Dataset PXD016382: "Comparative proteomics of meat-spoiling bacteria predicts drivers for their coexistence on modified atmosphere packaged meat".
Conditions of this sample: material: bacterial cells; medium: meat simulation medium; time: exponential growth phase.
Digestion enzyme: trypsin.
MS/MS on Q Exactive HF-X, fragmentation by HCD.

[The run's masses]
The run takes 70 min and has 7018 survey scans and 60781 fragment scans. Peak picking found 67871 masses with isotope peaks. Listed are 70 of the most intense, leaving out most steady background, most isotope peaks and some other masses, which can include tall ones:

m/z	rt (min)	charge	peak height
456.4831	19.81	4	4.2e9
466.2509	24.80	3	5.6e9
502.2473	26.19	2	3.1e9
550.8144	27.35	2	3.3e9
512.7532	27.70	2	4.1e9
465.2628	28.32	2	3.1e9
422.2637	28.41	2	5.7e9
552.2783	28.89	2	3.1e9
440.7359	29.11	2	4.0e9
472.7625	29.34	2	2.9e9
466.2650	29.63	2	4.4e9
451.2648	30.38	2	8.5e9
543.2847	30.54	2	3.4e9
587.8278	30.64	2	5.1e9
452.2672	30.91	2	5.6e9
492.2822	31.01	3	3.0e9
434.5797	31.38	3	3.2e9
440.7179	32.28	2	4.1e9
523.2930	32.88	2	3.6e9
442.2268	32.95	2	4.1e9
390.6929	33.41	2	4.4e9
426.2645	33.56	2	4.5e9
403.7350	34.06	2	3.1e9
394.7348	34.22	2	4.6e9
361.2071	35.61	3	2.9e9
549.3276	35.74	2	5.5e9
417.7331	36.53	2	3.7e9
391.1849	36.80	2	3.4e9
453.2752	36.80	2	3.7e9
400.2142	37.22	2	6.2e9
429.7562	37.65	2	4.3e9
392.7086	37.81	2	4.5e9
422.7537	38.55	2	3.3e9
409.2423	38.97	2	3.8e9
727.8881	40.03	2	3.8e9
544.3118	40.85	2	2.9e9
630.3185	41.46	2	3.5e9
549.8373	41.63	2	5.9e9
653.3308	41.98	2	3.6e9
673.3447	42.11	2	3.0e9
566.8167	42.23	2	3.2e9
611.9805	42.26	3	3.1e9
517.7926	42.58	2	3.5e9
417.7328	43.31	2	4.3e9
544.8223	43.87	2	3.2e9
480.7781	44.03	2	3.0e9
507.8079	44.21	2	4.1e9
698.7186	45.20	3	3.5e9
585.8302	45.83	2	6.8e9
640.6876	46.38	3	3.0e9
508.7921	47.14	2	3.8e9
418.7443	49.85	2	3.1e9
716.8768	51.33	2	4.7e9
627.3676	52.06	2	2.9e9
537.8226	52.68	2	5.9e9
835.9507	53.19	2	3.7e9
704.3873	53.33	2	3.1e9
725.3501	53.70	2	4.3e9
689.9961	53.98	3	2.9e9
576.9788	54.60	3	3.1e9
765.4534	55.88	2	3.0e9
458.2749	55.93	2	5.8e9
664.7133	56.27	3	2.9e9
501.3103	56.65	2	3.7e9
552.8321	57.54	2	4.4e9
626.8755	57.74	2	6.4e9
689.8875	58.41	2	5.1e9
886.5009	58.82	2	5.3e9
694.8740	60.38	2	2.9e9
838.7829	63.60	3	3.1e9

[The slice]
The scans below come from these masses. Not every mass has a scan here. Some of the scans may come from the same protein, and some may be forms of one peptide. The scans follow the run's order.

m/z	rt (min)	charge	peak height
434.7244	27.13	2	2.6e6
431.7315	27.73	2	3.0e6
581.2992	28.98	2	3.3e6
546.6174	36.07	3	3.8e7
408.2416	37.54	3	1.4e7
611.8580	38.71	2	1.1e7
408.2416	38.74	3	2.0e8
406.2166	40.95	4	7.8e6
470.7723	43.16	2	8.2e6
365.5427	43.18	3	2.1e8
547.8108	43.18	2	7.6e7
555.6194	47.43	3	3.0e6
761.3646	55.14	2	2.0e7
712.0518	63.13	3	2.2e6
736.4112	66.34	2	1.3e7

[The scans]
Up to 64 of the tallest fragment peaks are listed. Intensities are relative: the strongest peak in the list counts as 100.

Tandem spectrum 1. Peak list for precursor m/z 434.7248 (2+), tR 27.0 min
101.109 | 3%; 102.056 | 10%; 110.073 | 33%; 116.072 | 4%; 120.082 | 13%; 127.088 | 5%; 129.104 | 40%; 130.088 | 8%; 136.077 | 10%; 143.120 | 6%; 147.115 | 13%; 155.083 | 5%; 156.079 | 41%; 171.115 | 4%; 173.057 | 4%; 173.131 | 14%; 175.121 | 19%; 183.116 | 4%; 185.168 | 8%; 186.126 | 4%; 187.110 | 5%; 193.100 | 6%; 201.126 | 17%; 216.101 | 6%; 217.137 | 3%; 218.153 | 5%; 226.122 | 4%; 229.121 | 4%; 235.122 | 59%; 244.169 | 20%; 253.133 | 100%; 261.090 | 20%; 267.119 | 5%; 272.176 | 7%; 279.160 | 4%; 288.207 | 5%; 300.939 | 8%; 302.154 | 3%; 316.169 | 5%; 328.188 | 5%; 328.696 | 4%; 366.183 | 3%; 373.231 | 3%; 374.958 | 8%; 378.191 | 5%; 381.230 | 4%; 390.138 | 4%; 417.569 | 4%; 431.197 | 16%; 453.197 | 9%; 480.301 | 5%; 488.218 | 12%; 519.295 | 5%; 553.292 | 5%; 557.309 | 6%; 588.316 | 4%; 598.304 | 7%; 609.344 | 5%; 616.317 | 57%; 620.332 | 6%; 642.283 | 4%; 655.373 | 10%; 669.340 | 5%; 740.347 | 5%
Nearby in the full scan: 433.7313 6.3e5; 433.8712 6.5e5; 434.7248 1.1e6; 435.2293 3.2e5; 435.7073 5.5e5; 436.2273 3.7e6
First choice: KGPFADPH (90%)
Protein: Small ribosomal subunit protein uS19 (rpsS, A0AB35FZX3)
Peak annotations: 253.13 (y2), 235.12 (y2-18), 616.32 (b6), 156.08 (y1), 110.07 (imm. H), 431.20 (internal PFAD), 120.08 (imm. F), 598.30 (b6-18), 740.35 (y7), 316.17 (internal PFA), 186.13 (b2), 302.15 (internal GPF), 101.11 (a1)

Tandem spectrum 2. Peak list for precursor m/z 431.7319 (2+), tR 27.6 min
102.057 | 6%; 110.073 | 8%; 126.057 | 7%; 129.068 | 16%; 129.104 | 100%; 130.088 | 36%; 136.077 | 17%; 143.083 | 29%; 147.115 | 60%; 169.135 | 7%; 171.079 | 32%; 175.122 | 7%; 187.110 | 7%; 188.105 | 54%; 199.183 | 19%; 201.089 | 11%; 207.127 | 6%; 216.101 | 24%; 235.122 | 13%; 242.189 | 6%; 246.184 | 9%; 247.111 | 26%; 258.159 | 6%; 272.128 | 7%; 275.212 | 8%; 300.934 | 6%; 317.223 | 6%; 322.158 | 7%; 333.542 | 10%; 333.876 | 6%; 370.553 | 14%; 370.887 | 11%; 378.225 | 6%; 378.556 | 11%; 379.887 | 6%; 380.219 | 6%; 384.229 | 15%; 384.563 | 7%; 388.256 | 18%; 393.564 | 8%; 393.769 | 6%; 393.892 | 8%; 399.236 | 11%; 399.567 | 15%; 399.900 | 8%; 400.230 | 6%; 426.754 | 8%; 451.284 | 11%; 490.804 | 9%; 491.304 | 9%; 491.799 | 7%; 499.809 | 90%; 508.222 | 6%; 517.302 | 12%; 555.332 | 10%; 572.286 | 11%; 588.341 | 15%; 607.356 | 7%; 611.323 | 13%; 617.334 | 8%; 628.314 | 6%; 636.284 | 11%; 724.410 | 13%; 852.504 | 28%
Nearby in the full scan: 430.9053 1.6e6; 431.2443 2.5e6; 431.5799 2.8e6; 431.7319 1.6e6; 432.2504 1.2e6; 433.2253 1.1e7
First choice: LLQADM[Oxidation]R (90%)
Protein: Methyltransferase domain-containing protein (KII88_01660, A0AB35FXE9)
Peak annotations: 199.18 (a2), 636.28 (y5), 322.16 (y2), 175.12 (y1), 508.22 (y4)

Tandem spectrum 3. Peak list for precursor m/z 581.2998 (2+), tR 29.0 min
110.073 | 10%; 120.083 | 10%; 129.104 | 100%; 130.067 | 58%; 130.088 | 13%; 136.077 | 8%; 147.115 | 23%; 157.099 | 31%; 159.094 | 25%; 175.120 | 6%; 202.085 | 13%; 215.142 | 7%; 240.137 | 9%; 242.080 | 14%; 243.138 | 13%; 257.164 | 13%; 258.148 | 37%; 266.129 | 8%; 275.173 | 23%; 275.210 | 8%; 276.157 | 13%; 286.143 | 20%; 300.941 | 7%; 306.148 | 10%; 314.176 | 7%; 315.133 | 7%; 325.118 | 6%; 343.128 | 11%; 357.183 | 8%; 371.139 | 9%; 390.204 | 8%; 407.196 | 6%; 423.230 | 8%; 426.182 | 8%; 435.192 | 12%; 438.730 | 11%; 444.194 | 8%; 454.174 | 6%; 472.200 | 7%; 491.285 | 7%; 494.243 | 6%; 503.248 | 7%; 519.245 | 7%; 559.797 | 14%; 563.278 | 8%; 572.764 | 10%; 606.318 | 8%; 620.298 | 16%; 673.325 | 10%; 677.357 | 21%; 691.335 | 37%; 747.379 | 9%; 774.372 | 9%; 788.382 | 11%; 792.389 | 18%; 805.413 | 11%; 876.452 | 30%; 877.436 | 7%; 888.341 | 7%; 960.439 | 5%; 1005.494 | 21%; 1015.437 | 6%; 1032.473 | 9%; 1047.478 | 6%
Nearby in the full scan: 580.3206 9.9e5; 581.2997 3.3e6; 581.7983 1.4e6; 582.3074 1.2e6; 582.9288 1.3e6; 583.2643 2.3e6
First choice: [Carbamyl]-IEAQADSEKK (85%)
Protein: Small ribosomal subunit protein uS19 (rpsS, A0AB35FZX3)
Peak annotations: 129.10 (a1), 258.15 (a2), 157.10 (b1), 876.45 (y8), 147.12 (y1), 1005.49 (y9), 677.36 (y6), 286.14 (b2), 130.09 (y1-17), 805.41 (y7), 788.38 (y7-17), 438.73 (y8^2+), 275.21 (y2), 357.18 (b3), 606.32 (y5), 491.29 (y4), 503.25 (y9^2+), 315.13 (internal QAD), 494.24 (y9-18^2+)

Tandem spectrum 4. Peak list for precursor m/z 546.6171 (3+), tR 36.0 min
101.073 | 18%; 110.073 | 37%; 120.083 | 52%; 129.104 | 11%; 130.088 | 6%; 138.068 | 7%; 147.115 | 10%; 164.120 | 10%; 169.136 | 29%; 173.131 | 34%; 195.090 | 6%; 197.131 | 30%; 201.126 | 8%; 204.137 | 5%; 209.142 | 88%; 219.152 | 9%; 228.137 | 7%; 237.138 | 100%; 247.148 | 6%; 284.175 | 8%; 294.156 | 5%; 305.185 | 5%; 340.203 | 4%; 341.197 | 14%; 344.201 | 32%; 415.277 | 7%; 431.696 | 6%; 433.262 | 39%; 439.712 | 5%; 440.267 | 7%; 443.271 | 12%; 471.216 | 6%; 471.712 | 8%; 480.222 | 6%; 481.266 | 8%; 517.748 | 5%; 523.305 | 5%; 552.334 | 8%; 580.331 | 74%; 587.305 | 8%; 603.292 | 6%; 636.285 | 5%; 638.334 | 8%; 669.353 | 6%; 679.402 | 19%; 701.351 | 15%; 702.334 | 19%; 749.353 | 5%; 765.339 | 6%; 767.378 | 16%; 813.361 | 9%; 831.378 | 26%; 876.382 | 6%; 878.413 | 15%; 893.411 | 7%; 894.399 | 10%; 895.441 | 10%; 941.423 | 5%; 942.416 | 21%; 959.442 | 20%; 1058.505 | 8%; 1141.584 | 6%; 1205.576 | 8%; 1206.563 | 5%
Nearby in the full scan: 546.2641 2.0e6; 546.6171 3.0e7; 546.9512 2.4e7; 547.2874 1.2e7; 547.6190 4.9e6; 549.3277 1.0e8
First choice: HVPVFVQEDM[Oxidation]VGHK (99%)
Protein: Small ribosomal subunit protein uS19 (rpsS, A0AB35FZX3)
Peak annotations: 237.14 (b2), 209.14 (a2), 580.33 (b5), 120.08 (imm. F), 433.26 (b4), 110.07 (imm. H), 344.20 (internal PVF), 197.13 (internal VP), 169.14 (internal VP-28), 831.38 (y7), 942.42 (y8-17), 959.44 (y8), 679.40 (b6), 702.33 (y6), 101.07 (imm. Q), 767.38 (y7-64), 701.35 (y12^2+), 341.20 (y3), 443.27 (internal VPVF), 129.10 (y1-18), 895.44 (y8-64), 147.12 (y1), 219.15 (internal VF-28), 813.36 (y7-18), 638.33 (y6-64), 471.71 (y8-17^2+), 284.18 (y2), 1058.51 (y9), 552.33 (a5), 1205.58 (y10), 587.31 (y5), 228.14 (internal VQ), 440.27 (y4), 247.15 (internal VF), 471.22 (y8-18^2+), 669.35 (y12-64^2+), 603.29 (y10^2+), 480.22 (y8^2+), 1141.58 (y10-64), 195.09 (internal GH), 130.09 (y1-17), 523.31 (y5-64), 941.42 (y8-18), 294.16 (y5^2+), 340.20 (b6^2+)

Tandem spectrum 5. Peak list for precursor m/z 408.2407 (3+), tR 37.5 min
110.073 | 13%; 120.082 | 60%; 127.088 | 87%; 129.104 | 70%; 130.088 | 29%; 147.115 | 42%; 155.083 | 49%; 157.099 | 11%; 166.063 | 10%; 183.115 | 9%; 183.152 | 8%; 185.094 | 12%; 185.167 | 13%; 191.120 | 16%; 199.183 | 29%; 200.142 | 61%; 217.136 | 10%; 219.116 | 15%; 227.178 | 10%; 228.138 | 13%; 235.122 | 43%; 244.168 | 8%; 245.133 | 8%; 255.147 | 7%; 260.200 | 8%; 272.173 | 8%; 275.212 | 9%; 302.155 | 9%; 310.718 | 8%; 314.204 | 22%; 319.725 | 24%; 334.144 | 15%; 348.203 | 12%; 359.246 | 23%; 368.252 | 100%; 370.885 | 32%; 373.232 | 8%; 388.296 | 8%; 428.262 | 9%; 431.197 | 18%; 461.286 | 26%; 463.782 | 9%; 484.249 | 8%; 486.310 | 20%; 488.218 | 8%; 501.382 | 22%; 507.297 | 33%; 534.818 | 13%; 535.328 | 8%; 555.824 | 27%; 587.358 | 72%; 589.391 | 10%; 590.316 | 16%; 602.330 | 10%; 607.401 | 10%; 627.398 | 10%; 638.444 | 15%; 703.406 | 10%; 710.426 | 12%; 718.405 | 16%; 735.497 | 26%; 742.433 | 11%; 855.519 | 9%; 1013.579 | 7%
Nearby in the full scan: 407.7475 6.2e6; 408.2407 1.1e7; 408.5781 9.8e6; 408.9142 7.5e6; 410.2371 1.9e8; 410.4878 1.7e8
First choice: GPFADPHLLKK (99%)
Protein: Small ribosomal subunit protein uS19 (rpsS, A0AB35FZX3)
Peak annotations: 368.25 (y6^2+), 127.09 (a2), 129.10 (y1-18), 120.08 (imm. F), 155.08 (b2), 147.12 (y1), 130.09 (y1-17), 735.50 (y6), 461.29 (y8^2+), 319.73 (y5^2+), 501.38 (y4), 431.20 (internal PFAD), 638.44 (y5), 334.14 (internal FAD), 534.82 (y9^2+), 110.07 (imm. H), 589.39 (internal PHLLK), 275.21 (y2), 302.16 (b3), 488.22 (b5), 388.30 (y3)

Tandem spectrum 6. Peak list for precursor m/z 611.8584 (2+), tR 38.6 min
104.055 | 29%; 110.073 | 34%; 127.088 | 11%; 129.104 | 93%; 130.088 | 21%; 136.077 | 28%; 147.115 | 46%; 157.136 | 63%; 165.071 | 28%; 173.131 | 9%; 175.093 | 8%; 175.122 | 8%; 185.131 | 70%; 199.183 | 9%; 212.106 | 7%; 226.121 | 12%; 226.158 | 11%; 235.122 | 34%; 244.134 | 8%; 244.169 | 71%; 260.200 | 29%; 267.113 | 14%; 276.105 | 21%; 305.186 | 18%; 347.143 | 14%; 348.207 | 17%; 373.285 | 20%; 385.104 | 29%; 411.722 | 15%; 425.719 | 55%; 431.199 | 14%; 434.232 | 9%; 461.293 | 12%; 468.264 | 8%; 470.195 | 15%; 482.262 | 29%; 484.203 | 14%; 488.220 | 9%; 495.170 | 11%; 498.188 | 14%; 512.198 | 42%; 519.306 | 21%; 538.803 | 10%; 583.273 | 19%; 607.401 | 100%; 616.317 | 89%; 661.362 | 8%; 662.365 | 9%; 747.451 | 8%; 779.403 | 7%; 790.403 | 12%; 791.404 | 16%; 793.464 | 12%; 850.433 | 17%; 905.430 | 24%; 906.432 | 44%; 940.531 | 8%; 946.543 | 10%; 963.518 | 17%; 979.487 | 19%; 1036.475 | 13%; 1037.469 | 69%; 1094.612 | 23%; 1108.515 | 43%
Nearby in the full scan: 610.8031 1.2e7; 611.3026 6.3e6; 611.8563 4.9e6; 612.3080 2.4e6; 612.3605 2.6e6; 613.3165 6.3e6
Compared with scan 1, the neutral mass is about 354.27 Da heavier. The peaks in common include that scan's b6. Shifted by that mass: scan 1's y2 to 607.40 (y5 here), y7 to 1094.61 (y10 here).
First choice: KGPFADPHLLK (99%)
Protein: Small ribosomal subunit protein uS19 (rpsS, A0AB35FZX3)
Peak annotations: 607.40 (y5), 129.10 (y1-18), 616.32 (b6), 425.72 (b8^2+), 147.12 (y1), 110.07 (imm. H), 260.20 (y2), 482.26 (b9^2+), 1094.61 (y10), 130.09 (y1-17), 373.29 (y3), 963.52 (b9), 348.21 (internal PHL), 850.43 (b8), 461.29 (internal PHLL), 793.46 (y7), 538.80 (b10^2+), 940.53 (y8)
Likely co-fragmented peptide: IAMDENLEGTK/2 at m/z 610.80, with 185.13 (b2), 305.19 (y3), 431.20 (b4), 434.23 (y4), 661.36 (y6), 790.40 (y7), 905.43 (y8), 1036.48 (y9)

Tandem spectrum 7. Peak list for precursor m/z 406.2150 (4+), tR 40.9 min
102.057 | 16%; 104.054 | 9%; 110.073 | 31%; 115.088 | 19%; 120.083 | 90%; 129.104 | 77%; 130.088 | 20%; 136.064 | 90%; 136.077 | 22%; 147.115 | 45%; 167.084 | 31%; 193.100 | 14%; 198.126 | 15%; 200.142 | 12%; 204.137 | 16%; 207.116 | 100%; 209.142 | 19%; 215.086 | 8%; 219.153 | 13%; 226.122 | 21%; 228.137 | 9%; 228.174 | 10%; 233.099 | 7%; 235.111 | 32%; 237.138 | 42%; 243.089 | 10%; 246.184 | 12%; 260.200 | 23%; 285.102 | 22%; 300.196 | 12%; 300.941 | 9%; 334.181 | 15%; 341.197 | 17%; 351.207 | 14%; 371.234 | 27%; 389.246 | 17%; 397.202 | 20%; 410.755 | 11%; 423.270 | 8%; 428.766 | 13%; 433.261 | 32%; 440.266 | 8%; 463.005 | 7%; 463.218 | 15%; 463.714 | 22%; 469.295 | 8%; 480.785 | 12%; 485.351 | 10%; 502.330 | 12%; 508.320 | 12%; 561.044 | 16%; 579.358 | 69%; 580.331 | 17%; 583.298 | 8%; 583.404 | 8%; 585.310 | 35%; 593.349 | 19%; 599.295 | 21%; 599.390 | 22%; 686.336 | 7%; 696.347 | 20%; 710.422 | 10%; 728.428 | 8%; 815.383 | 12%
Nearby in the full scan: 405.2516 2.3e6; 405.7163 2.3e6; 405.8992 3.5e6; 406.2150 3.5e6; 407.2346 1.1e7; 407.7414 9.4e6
Against scan 4, the neutral mass is about 16.00 Da lighter. The peaks in common include that scan's b2, b4, b5, y1, y3 and y4. Moved by the same mass: that scan's y6 to 686.34, y7 to 815.38.
First choice: HVPVFVQEDMVGHK (99%)
Protein: Small ribosomal subunit protein uS19 (rpsS, A0AB35FZX3)
Peak annotations: 120.08 (imm. F), 129.10 (y1-18), 147.12 (y1), 237.14 (b2), 433.26 (b4), 110.07 (imm. H), 463.71 (y8-17^2+), 130.09 (y1-17), 397.20 (y10^3+), 209.14 (a2), 341.20 (y3), 580.33 (b5), 102.06 (imm. E), 463.22 (y8-18^2+), 815.38 (y7), 104.05 (imm. M), 440.27 (y4), 686.34 (y6)

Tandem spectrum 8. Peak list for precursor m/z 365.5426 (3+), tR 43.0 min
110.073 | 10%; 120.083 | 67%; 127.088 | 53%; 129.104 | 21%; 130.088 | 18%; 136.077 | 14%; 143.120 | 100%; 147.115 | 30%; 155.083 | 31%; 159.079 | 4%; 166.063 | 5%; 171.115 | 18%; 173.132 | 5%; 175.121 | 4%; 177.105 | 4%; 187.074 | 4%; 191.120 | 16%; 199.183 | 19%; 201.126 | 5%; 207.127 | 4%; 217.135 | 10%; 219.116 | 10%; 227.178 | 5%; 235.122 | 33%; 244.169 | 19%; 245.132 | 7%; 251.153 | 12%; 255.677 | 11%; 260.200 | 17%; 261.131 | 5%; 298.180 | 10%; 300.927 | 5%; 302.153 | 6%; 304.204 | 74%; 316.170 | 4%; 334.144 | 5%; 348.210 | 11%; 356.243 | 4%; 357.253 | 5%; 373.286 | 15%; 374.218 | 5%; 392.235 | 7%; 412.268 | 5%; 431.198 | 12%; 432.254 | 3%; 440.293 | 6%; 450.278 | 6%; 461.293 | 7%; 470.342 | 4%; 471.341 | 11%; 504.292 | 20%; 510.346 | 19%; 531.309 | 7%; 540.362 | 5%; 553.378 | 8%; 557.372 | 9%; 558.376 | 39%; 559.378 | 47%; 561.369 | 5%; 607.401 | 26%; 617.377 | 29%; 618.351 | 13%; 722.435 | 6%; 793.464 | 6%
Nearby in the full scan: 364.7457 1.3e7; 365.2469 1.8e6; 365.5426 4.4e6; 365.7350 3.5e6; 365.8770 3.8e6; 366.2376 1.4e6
Relative to scan 5, this peptide measures about 128.09 Da lighter. Shared peaks include scan 5's b2, b3 and y1. Moved by the same mass, divided by the ion's charge: that scan's y3 to 260.20 (y2 here), y4 to 373.29 (y3 here), y5 to 510.35 (y4 here), y5^2+ to 255.68 (y4^2+ here), y6 to 607.40 (y5 here).
First choice: GPFADPHLLK (99%)
Protein: Small ribosomal subunit protein uS19 (rpsS, A0AB35FZX3)
Peak annotations: 304.20 (y5^2+), 120.08 (imm. F), 127.09 (a2), 155.08 (b2), 147.12 (y1), 607.40 (y5), 129.10 (y1-18), 510.35 (y4), 130.09 (y1-17), 260.20 (y2), 373.29 (y3), 431.20 (internal PFAD), 255.68 (y4^2+), 348.21 (internal PHL), 110.07 (imm. H), 461.29 (internal PHLL), 302.15 (b3), 793.46 (y7), 722.44 (y6), 334.14 (internal FAD), 316.17 (internal PFA)

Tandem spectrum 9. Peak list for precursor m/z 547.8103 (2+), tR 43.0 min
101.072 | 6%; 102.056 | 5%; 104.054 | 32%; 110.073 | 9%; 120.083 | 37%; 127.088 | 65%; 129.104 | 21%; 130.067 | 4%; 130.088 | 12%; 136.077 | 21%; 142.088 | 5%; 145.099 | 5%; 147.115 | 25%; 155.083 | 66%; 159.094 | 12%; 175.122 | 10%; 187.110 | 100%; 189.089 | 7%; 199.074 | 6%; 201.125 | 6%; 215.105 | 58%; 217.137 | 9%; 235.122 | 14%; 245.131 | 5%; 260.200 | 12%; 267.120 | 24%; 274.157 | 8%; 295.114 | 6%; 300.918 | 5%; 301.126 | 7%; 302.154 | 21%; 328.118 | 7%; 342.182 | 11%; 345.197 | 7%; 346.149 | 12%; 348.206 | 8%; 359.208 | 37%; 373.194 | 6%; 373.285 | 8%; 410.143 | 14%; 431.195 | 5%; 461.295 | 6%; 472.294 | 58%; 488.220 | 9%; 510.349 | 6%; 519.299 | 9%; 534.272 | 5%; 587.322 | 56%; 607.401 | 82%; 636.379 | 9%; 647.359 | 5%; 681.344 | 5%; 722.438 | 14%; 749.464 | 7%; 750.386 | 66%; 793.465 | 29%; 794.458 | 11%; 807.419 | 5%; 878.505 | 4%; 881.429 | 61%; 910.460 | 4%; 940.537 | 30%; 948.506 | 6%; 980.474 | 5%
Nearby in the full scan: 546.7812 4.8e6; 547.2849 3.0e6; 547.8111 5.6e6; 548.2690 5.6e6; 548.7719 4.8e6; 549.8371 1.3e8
Same neutral mass as scan 8, in a different charge state and at about the same time. The peaks in common include scan 8's b2, b3, y1, y2, y3, y4, y5 and y7.
First choice: GPFADPHLLK (99%)
Protein: Small ribosomal subunit protein uS19 (rpsS, A0AB35FZX3)
Peak annotations: 607.40 (y5), 155.08 (b2), 127.09 (a2), 120.08 (imm. F), 940.54 (y8), 793.47 (y7), 147.12 (y1), 302.15 (b3), 129.10 (y1-18), 260.20 (y2), 130.09 (y1-17), 519.30 (y9^2+), 110.07 (imm. H), 488.22 (b5), 348.21 (internal PHL), 373.29 (y3), 274.16 (a3), 345.20 (a4), 373.19 (b4), 510.35 (y4), 461.30 (internal PHLL), 948.51 (b9), 431.20 (internal PFAD)

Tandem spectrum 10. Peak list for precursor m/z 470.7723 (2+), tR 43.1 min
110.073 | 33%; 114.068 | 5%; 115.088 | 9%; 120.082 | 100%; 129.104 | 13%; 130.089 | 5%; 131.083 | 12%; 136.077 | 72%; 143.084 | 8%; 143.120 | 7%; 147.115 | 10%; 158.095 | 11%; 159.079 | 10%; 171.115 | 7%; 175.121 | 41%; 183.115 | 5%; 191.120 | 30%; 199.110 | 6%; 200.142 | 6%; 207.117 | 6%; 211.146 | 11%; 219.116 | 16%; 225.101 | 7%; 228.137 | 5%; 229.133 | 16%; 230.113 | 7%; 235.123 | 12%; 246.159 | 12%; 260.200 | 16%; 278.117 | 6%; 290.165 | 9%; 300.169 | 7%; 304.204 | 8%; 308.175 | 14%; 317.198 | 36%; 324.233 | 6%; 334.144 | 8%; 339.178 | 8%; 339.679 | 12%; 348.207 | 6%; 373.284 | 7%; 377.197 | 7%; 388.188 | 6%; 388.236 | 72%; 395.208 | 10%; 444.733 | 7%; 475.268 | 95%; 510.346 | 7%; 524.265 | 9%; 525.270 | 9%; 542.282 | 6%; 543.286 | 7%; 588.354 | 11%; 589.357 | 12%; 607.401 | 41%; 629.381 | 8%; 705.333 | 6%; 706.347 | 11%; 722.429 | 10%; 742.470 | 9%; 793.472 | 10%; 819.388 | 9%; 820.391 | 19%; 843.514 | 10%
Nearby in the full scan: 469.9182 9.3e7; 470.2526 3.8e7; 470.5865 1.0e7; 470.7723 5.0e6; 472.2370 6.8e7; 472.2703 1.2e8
Compared with scan 8, this peptide measures about 154.08 Da lighter. The two peak together, so the shorter may have broken off the longer in the ion source. The peaks in common include scan 8's y1, y2, y3, y4, y5, y5^2+, y6 and y7.
First choice: FADPHLLK (99%)
Protein: Small ribosomal subunit protein uS19 (rpsS, A0AB35FZX3)
Peak annotations: 120.08 (imm. F), 388.24 (y7-18^2+), 607.40 (y5), 110.07 (imm. H), 191.12 (a2), 219.12 (b2), 260.20 (y2), 129.10 (y1-18), 147.12 (y1), 722.43 (y6), 793.47 (y7), 304.20 (y5^2+), 334.14 (b3), 373.28 (y3), 510.35 (y4), 348.21 (internal PHL), 130.09 (y1-17)

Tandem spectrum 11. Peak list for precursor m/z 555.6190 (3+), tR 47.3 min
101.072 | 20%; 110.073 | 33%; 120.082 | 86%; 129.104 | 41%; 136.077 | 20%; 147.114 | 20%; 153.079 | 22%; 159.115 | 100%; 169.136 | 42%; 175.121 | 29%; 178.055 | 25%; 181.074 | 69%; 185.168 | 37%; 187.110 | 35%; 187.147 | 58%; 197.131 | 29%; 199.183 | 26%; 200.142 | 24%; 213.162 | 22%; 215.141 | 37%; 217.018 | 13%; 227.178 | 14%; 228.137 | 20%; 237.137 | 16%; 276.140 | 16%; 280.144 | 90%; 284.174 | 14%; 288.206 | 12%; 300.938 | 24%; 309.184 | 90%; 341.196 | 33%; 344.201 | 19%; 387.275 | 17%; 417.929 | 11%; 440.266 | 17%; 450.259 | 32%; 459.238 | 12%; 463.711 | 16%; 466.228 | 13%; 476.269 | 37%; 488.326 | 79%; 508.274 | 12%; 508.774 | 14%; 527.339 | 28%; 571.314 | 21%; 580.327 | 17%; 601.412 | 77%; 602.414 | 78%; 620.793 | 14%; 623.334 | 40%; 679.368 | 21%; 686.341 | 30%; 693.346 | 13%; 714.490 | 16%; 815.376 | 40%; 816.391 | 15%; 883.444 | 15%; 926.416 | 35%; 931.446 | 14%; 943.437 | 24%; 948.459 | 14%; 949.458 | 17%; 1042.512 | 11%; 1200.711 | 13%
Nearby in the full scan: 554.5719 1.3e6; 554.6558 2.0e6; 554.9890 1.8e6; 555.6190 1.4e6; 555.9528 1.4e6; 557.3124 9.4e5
Compared with scan 7, the neutral mass is about 43.00 Da heavier. The peaks in common include scan 7's y1, y3, y4, y6 and y7. Moved by the same mass: that scan's b2 to 280.14, b4 to 476.27, b5 to 623.33.
First choice: [Carbamyl]-HVPVFVQEDMVGHK (90%)
Protein: Small ribosomal subunit protein uS19 (rpsS, A0AB35FZX3)
Peak annotations: 280.14 (b2), 120.08 (imm. F), 181.07 (b1), 129.10 (y1-18), 623.33 (b5), 815.38 (y7), 476.27 (b4), 926.42 (y8-17), 110.07 (imm. H), 341.20 (y3), 686.34 (y6), 943.44 (y8), 153.08 (a1), 571.31 (y5), 147.11 (y1), 101.07 (imm. Q), 344.20 (internal PVF), 440.27 (y4), 463.71 (y8-17^2+), 284.17 (y2), 693.35 (y12^2+), 1042.51 (y9)

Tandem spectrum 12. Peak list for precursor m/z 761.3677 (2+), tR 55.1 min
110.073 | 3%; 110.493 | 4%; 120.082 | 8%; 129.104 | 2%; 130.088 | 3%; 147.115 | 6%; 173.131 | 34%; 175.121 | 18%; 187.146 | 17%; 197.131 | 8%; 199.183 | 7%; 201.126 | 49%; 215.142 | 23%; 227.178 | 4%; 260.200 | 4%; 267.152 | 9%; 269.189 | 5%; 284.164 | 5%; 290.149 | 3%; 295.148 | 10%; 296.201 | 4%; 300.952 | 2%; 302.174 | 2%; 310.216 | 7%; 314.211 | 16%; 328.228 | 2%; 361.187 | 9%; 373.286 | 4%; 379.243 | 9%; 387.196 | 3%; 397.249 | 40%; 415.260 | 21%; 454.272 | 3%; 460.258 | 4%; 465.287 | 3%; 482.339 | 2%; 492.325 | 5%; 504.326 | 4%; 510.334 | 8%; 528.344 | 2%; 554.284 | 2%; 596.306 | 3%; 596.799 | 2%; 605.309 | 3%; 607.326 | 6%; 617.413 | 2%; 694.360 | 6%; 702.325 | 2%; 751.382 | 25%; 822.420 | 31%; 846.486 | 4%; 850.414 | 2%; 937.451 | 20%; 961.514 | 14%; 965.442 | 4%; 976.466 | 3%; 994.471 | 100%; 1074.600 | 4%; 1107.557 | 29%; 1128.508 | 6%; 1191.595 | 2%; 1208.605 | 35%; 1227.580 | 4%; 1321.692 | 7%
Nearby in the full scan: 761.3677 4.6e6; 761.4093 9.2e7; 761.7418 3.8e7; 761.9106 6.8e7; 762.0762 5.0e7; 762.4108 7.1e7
First choice: FFVYDENIDGFR (90%)
Protein: Methyltransferase domain-containing protein (KII88_01660, A0AB35FXE9)
Peak annotations: 175.12 (y1), 295.15 (b2), 267.15 (a2), 361.19 (y6^2+), 120.08 (imm. F), 1128.51 (y9), 607.33 (y5), 965.44 (y8), 1227.58 (y10), 850.41 (y7)

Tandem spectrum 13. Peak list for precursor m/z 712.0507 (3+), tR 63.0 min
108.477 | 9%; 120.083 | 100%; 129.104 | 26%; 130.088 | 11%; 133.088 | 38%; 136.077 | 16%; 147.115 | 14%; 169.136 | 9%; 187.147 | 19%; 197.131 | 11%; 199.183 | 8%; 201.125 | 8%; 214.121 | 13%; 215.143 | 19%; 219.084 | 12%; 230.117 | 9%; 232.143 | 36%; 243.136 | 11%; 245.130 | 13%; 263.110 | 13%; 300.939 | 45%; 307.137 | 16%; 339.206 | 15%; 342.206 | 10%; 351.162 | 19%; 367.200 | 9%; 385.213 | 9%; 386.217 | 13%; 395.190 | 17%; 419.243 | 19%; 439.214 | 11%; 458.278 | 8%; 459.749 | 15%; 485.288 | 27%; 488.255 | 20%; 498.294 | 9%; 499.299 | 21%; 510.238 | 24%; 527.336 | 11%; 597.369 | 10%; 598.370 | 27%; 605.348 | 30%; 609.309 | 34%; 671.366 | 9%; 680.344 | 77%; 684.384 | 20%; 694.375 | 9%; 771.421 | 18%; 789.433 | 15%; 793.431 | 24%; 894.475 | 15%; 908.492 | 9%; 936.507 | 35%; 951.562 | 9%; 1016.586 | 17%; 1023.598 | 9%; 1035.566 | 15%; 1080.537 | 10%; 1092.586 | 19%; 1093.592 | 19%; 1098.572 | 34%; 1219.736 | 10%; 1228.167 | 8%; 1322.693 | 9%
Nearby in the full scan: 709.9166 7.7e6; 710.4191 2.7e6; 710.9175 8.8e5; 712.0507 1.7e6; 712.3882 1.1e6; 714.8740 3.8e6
First choice: RSTIFPSFVGFTIAVYDGR selected as M+1 (99%)
Protein: Small ribosomal subunit protein uS19 (rpsS, A0AB35FZX3)
Peak annotations: 120.08 (imm. F), 680.34 (y6), 232.14 (y2), 936.51 (b8), 1098.57 (y10), 609.31 (y5), 605.35 (b5), 510.24 (y4), 793.43 (y7), 684.38 (b6-18), 488.26 (internal PSFVG), 1093.59 (b10 iso1), 215.14 (internal TI), 187.15 (internal TI-28), 1092.59 (b10), 771.42 (b7-18), 136.08 (imm. Y), 459.75 (b8-18^2+), 894.48 (y8), 1035.57 (b9), 789.43 (b7), 245.13 (internal FP), 386.22 (b7-18^2+), 197.13 (internal TI-18), 1322.69 (b12-18), 458.28 (b4)

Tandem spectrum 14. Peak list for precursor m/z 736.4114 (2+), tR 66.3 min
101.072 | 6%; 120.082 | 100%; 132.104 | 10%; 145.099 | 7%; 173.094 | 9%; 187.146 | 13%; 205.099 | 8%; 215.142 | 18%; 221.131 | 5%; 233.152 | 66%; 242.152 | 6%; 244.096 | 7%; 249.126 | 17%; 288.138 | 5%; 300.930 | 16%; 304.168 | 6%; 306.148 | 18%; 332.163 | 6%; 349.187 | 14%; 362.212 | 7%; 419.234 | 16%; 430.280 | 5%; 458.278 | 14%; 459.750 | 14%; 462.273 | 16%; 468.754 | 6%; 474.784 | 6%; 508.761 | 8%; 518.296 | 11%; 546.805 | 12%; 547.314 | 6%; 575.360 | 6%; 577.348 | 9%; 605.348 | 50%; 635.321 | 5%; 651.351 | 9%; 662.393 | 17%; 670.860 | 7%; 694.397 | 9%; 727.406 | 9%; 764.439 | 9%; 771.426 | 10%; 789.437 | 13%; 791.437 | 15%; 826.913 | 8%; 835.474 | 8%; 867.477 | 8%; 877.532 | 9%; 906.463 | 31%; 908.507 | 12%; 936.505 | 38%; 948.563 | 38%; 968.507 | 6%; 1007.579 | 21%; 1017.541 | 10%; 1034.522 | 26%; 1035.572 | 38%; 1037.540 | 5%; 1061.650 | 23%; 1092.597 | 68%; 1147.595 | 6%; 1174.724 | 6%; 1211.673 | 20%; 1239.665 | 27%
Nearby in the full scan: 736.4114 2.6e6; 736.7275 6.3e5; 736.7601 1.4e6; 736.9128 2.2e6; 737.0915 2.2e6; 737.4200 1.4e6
First choice: RSTIFPSFVGFTI (99%)
Protein: Small ribosomal subunit protein uS19 (rpsS, A0AB35FZX3)
Peak annotations: 120.08 (imm. F), 1092.60 (b10), 233.15 (y2), 605.35 (b5), 936.51 (b8), 1035.57 (b9), 1239.67 (b11), 1007.58 (a9), 1211.67 (a11), 306.15 (internal GFT), 215.14 (y2-18), 249.13 (internal FT), 419.23 (y4-18), 459.75 (b8-18^2+), 458.28 (b4), 789.44 (b7), 546.81 (b10^2+), 908.51 (a8), 518.30 (y5-18), 132.10 (y1), 771.43 (b7-18), 577.35 (a5), 727.41 (p-18^2+), 205.10 (internal GF), 867.48 (y8), 362.21 (y3-18), 670.86 (b12^2+), 304.17 (internal FVG), 468.75 (b8^2+), 332.16 (internal FPS), 221.13 (internal FT-28), 288.14 (internal GFT-18), 430.28 (a4)

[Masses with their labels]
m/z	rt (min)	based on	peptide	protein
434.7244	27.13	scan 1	KGPFADPH	rpsS
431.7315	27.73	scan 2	LLQADM[Oxidation]R	Methyltransferase domain-containing protein (A0AB35FXE9)
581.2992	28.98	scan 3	[Carbamyl]-IEAQADSEKK	rpsS
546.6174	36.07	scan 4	HVPVFVQEDM[Oxidation]VGHK	rpsS
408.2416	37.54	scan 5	GPFADPHLLKK	rpsS
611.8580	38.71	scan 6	KGPFADPHLLK	rpsS
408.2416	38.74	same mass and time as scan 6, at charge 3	KGPFADPHLLK	rpsS
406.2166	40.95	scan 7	HVPVFVQEDMVGHK	rpsS
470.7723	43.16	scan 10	FADPHLLK	rpsS
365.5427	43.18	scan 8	GPFADPHLLK	rpsS
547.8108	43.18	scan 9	GPFADPHLLK	rpsS
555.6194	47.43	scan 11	[Carbamyl]-HVPVFVQEDMVGHK	rpsS
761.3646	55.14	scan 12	FFVYDENIDGFR	Methyltransferase domain-containing protein (A0AB35FXE9)
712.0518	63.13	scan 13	RSTIFPSFVGFTIAVYDGR selected as M+1	rpsS
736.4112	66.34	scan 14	RSTIFPSFVGFTI	rpsS

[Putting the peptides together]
- Scans 1, 3, 4, 5, 6, 7, 8, 9, 10, 11, 13 and 14: 9 peptides of Small ribosomal subunit protein uS19 (rpsS, A0AB35FZX3). These scans cover residues 7-28, 37-55 and 57-70 of its 93 residues.
- Scans 2 and 12: 2 peptides of Methyltransferase domain-containing protein (KII88_01660, A0AB35FXE9). These scans cover residues 89-95 and 188-199 of its 252 residues.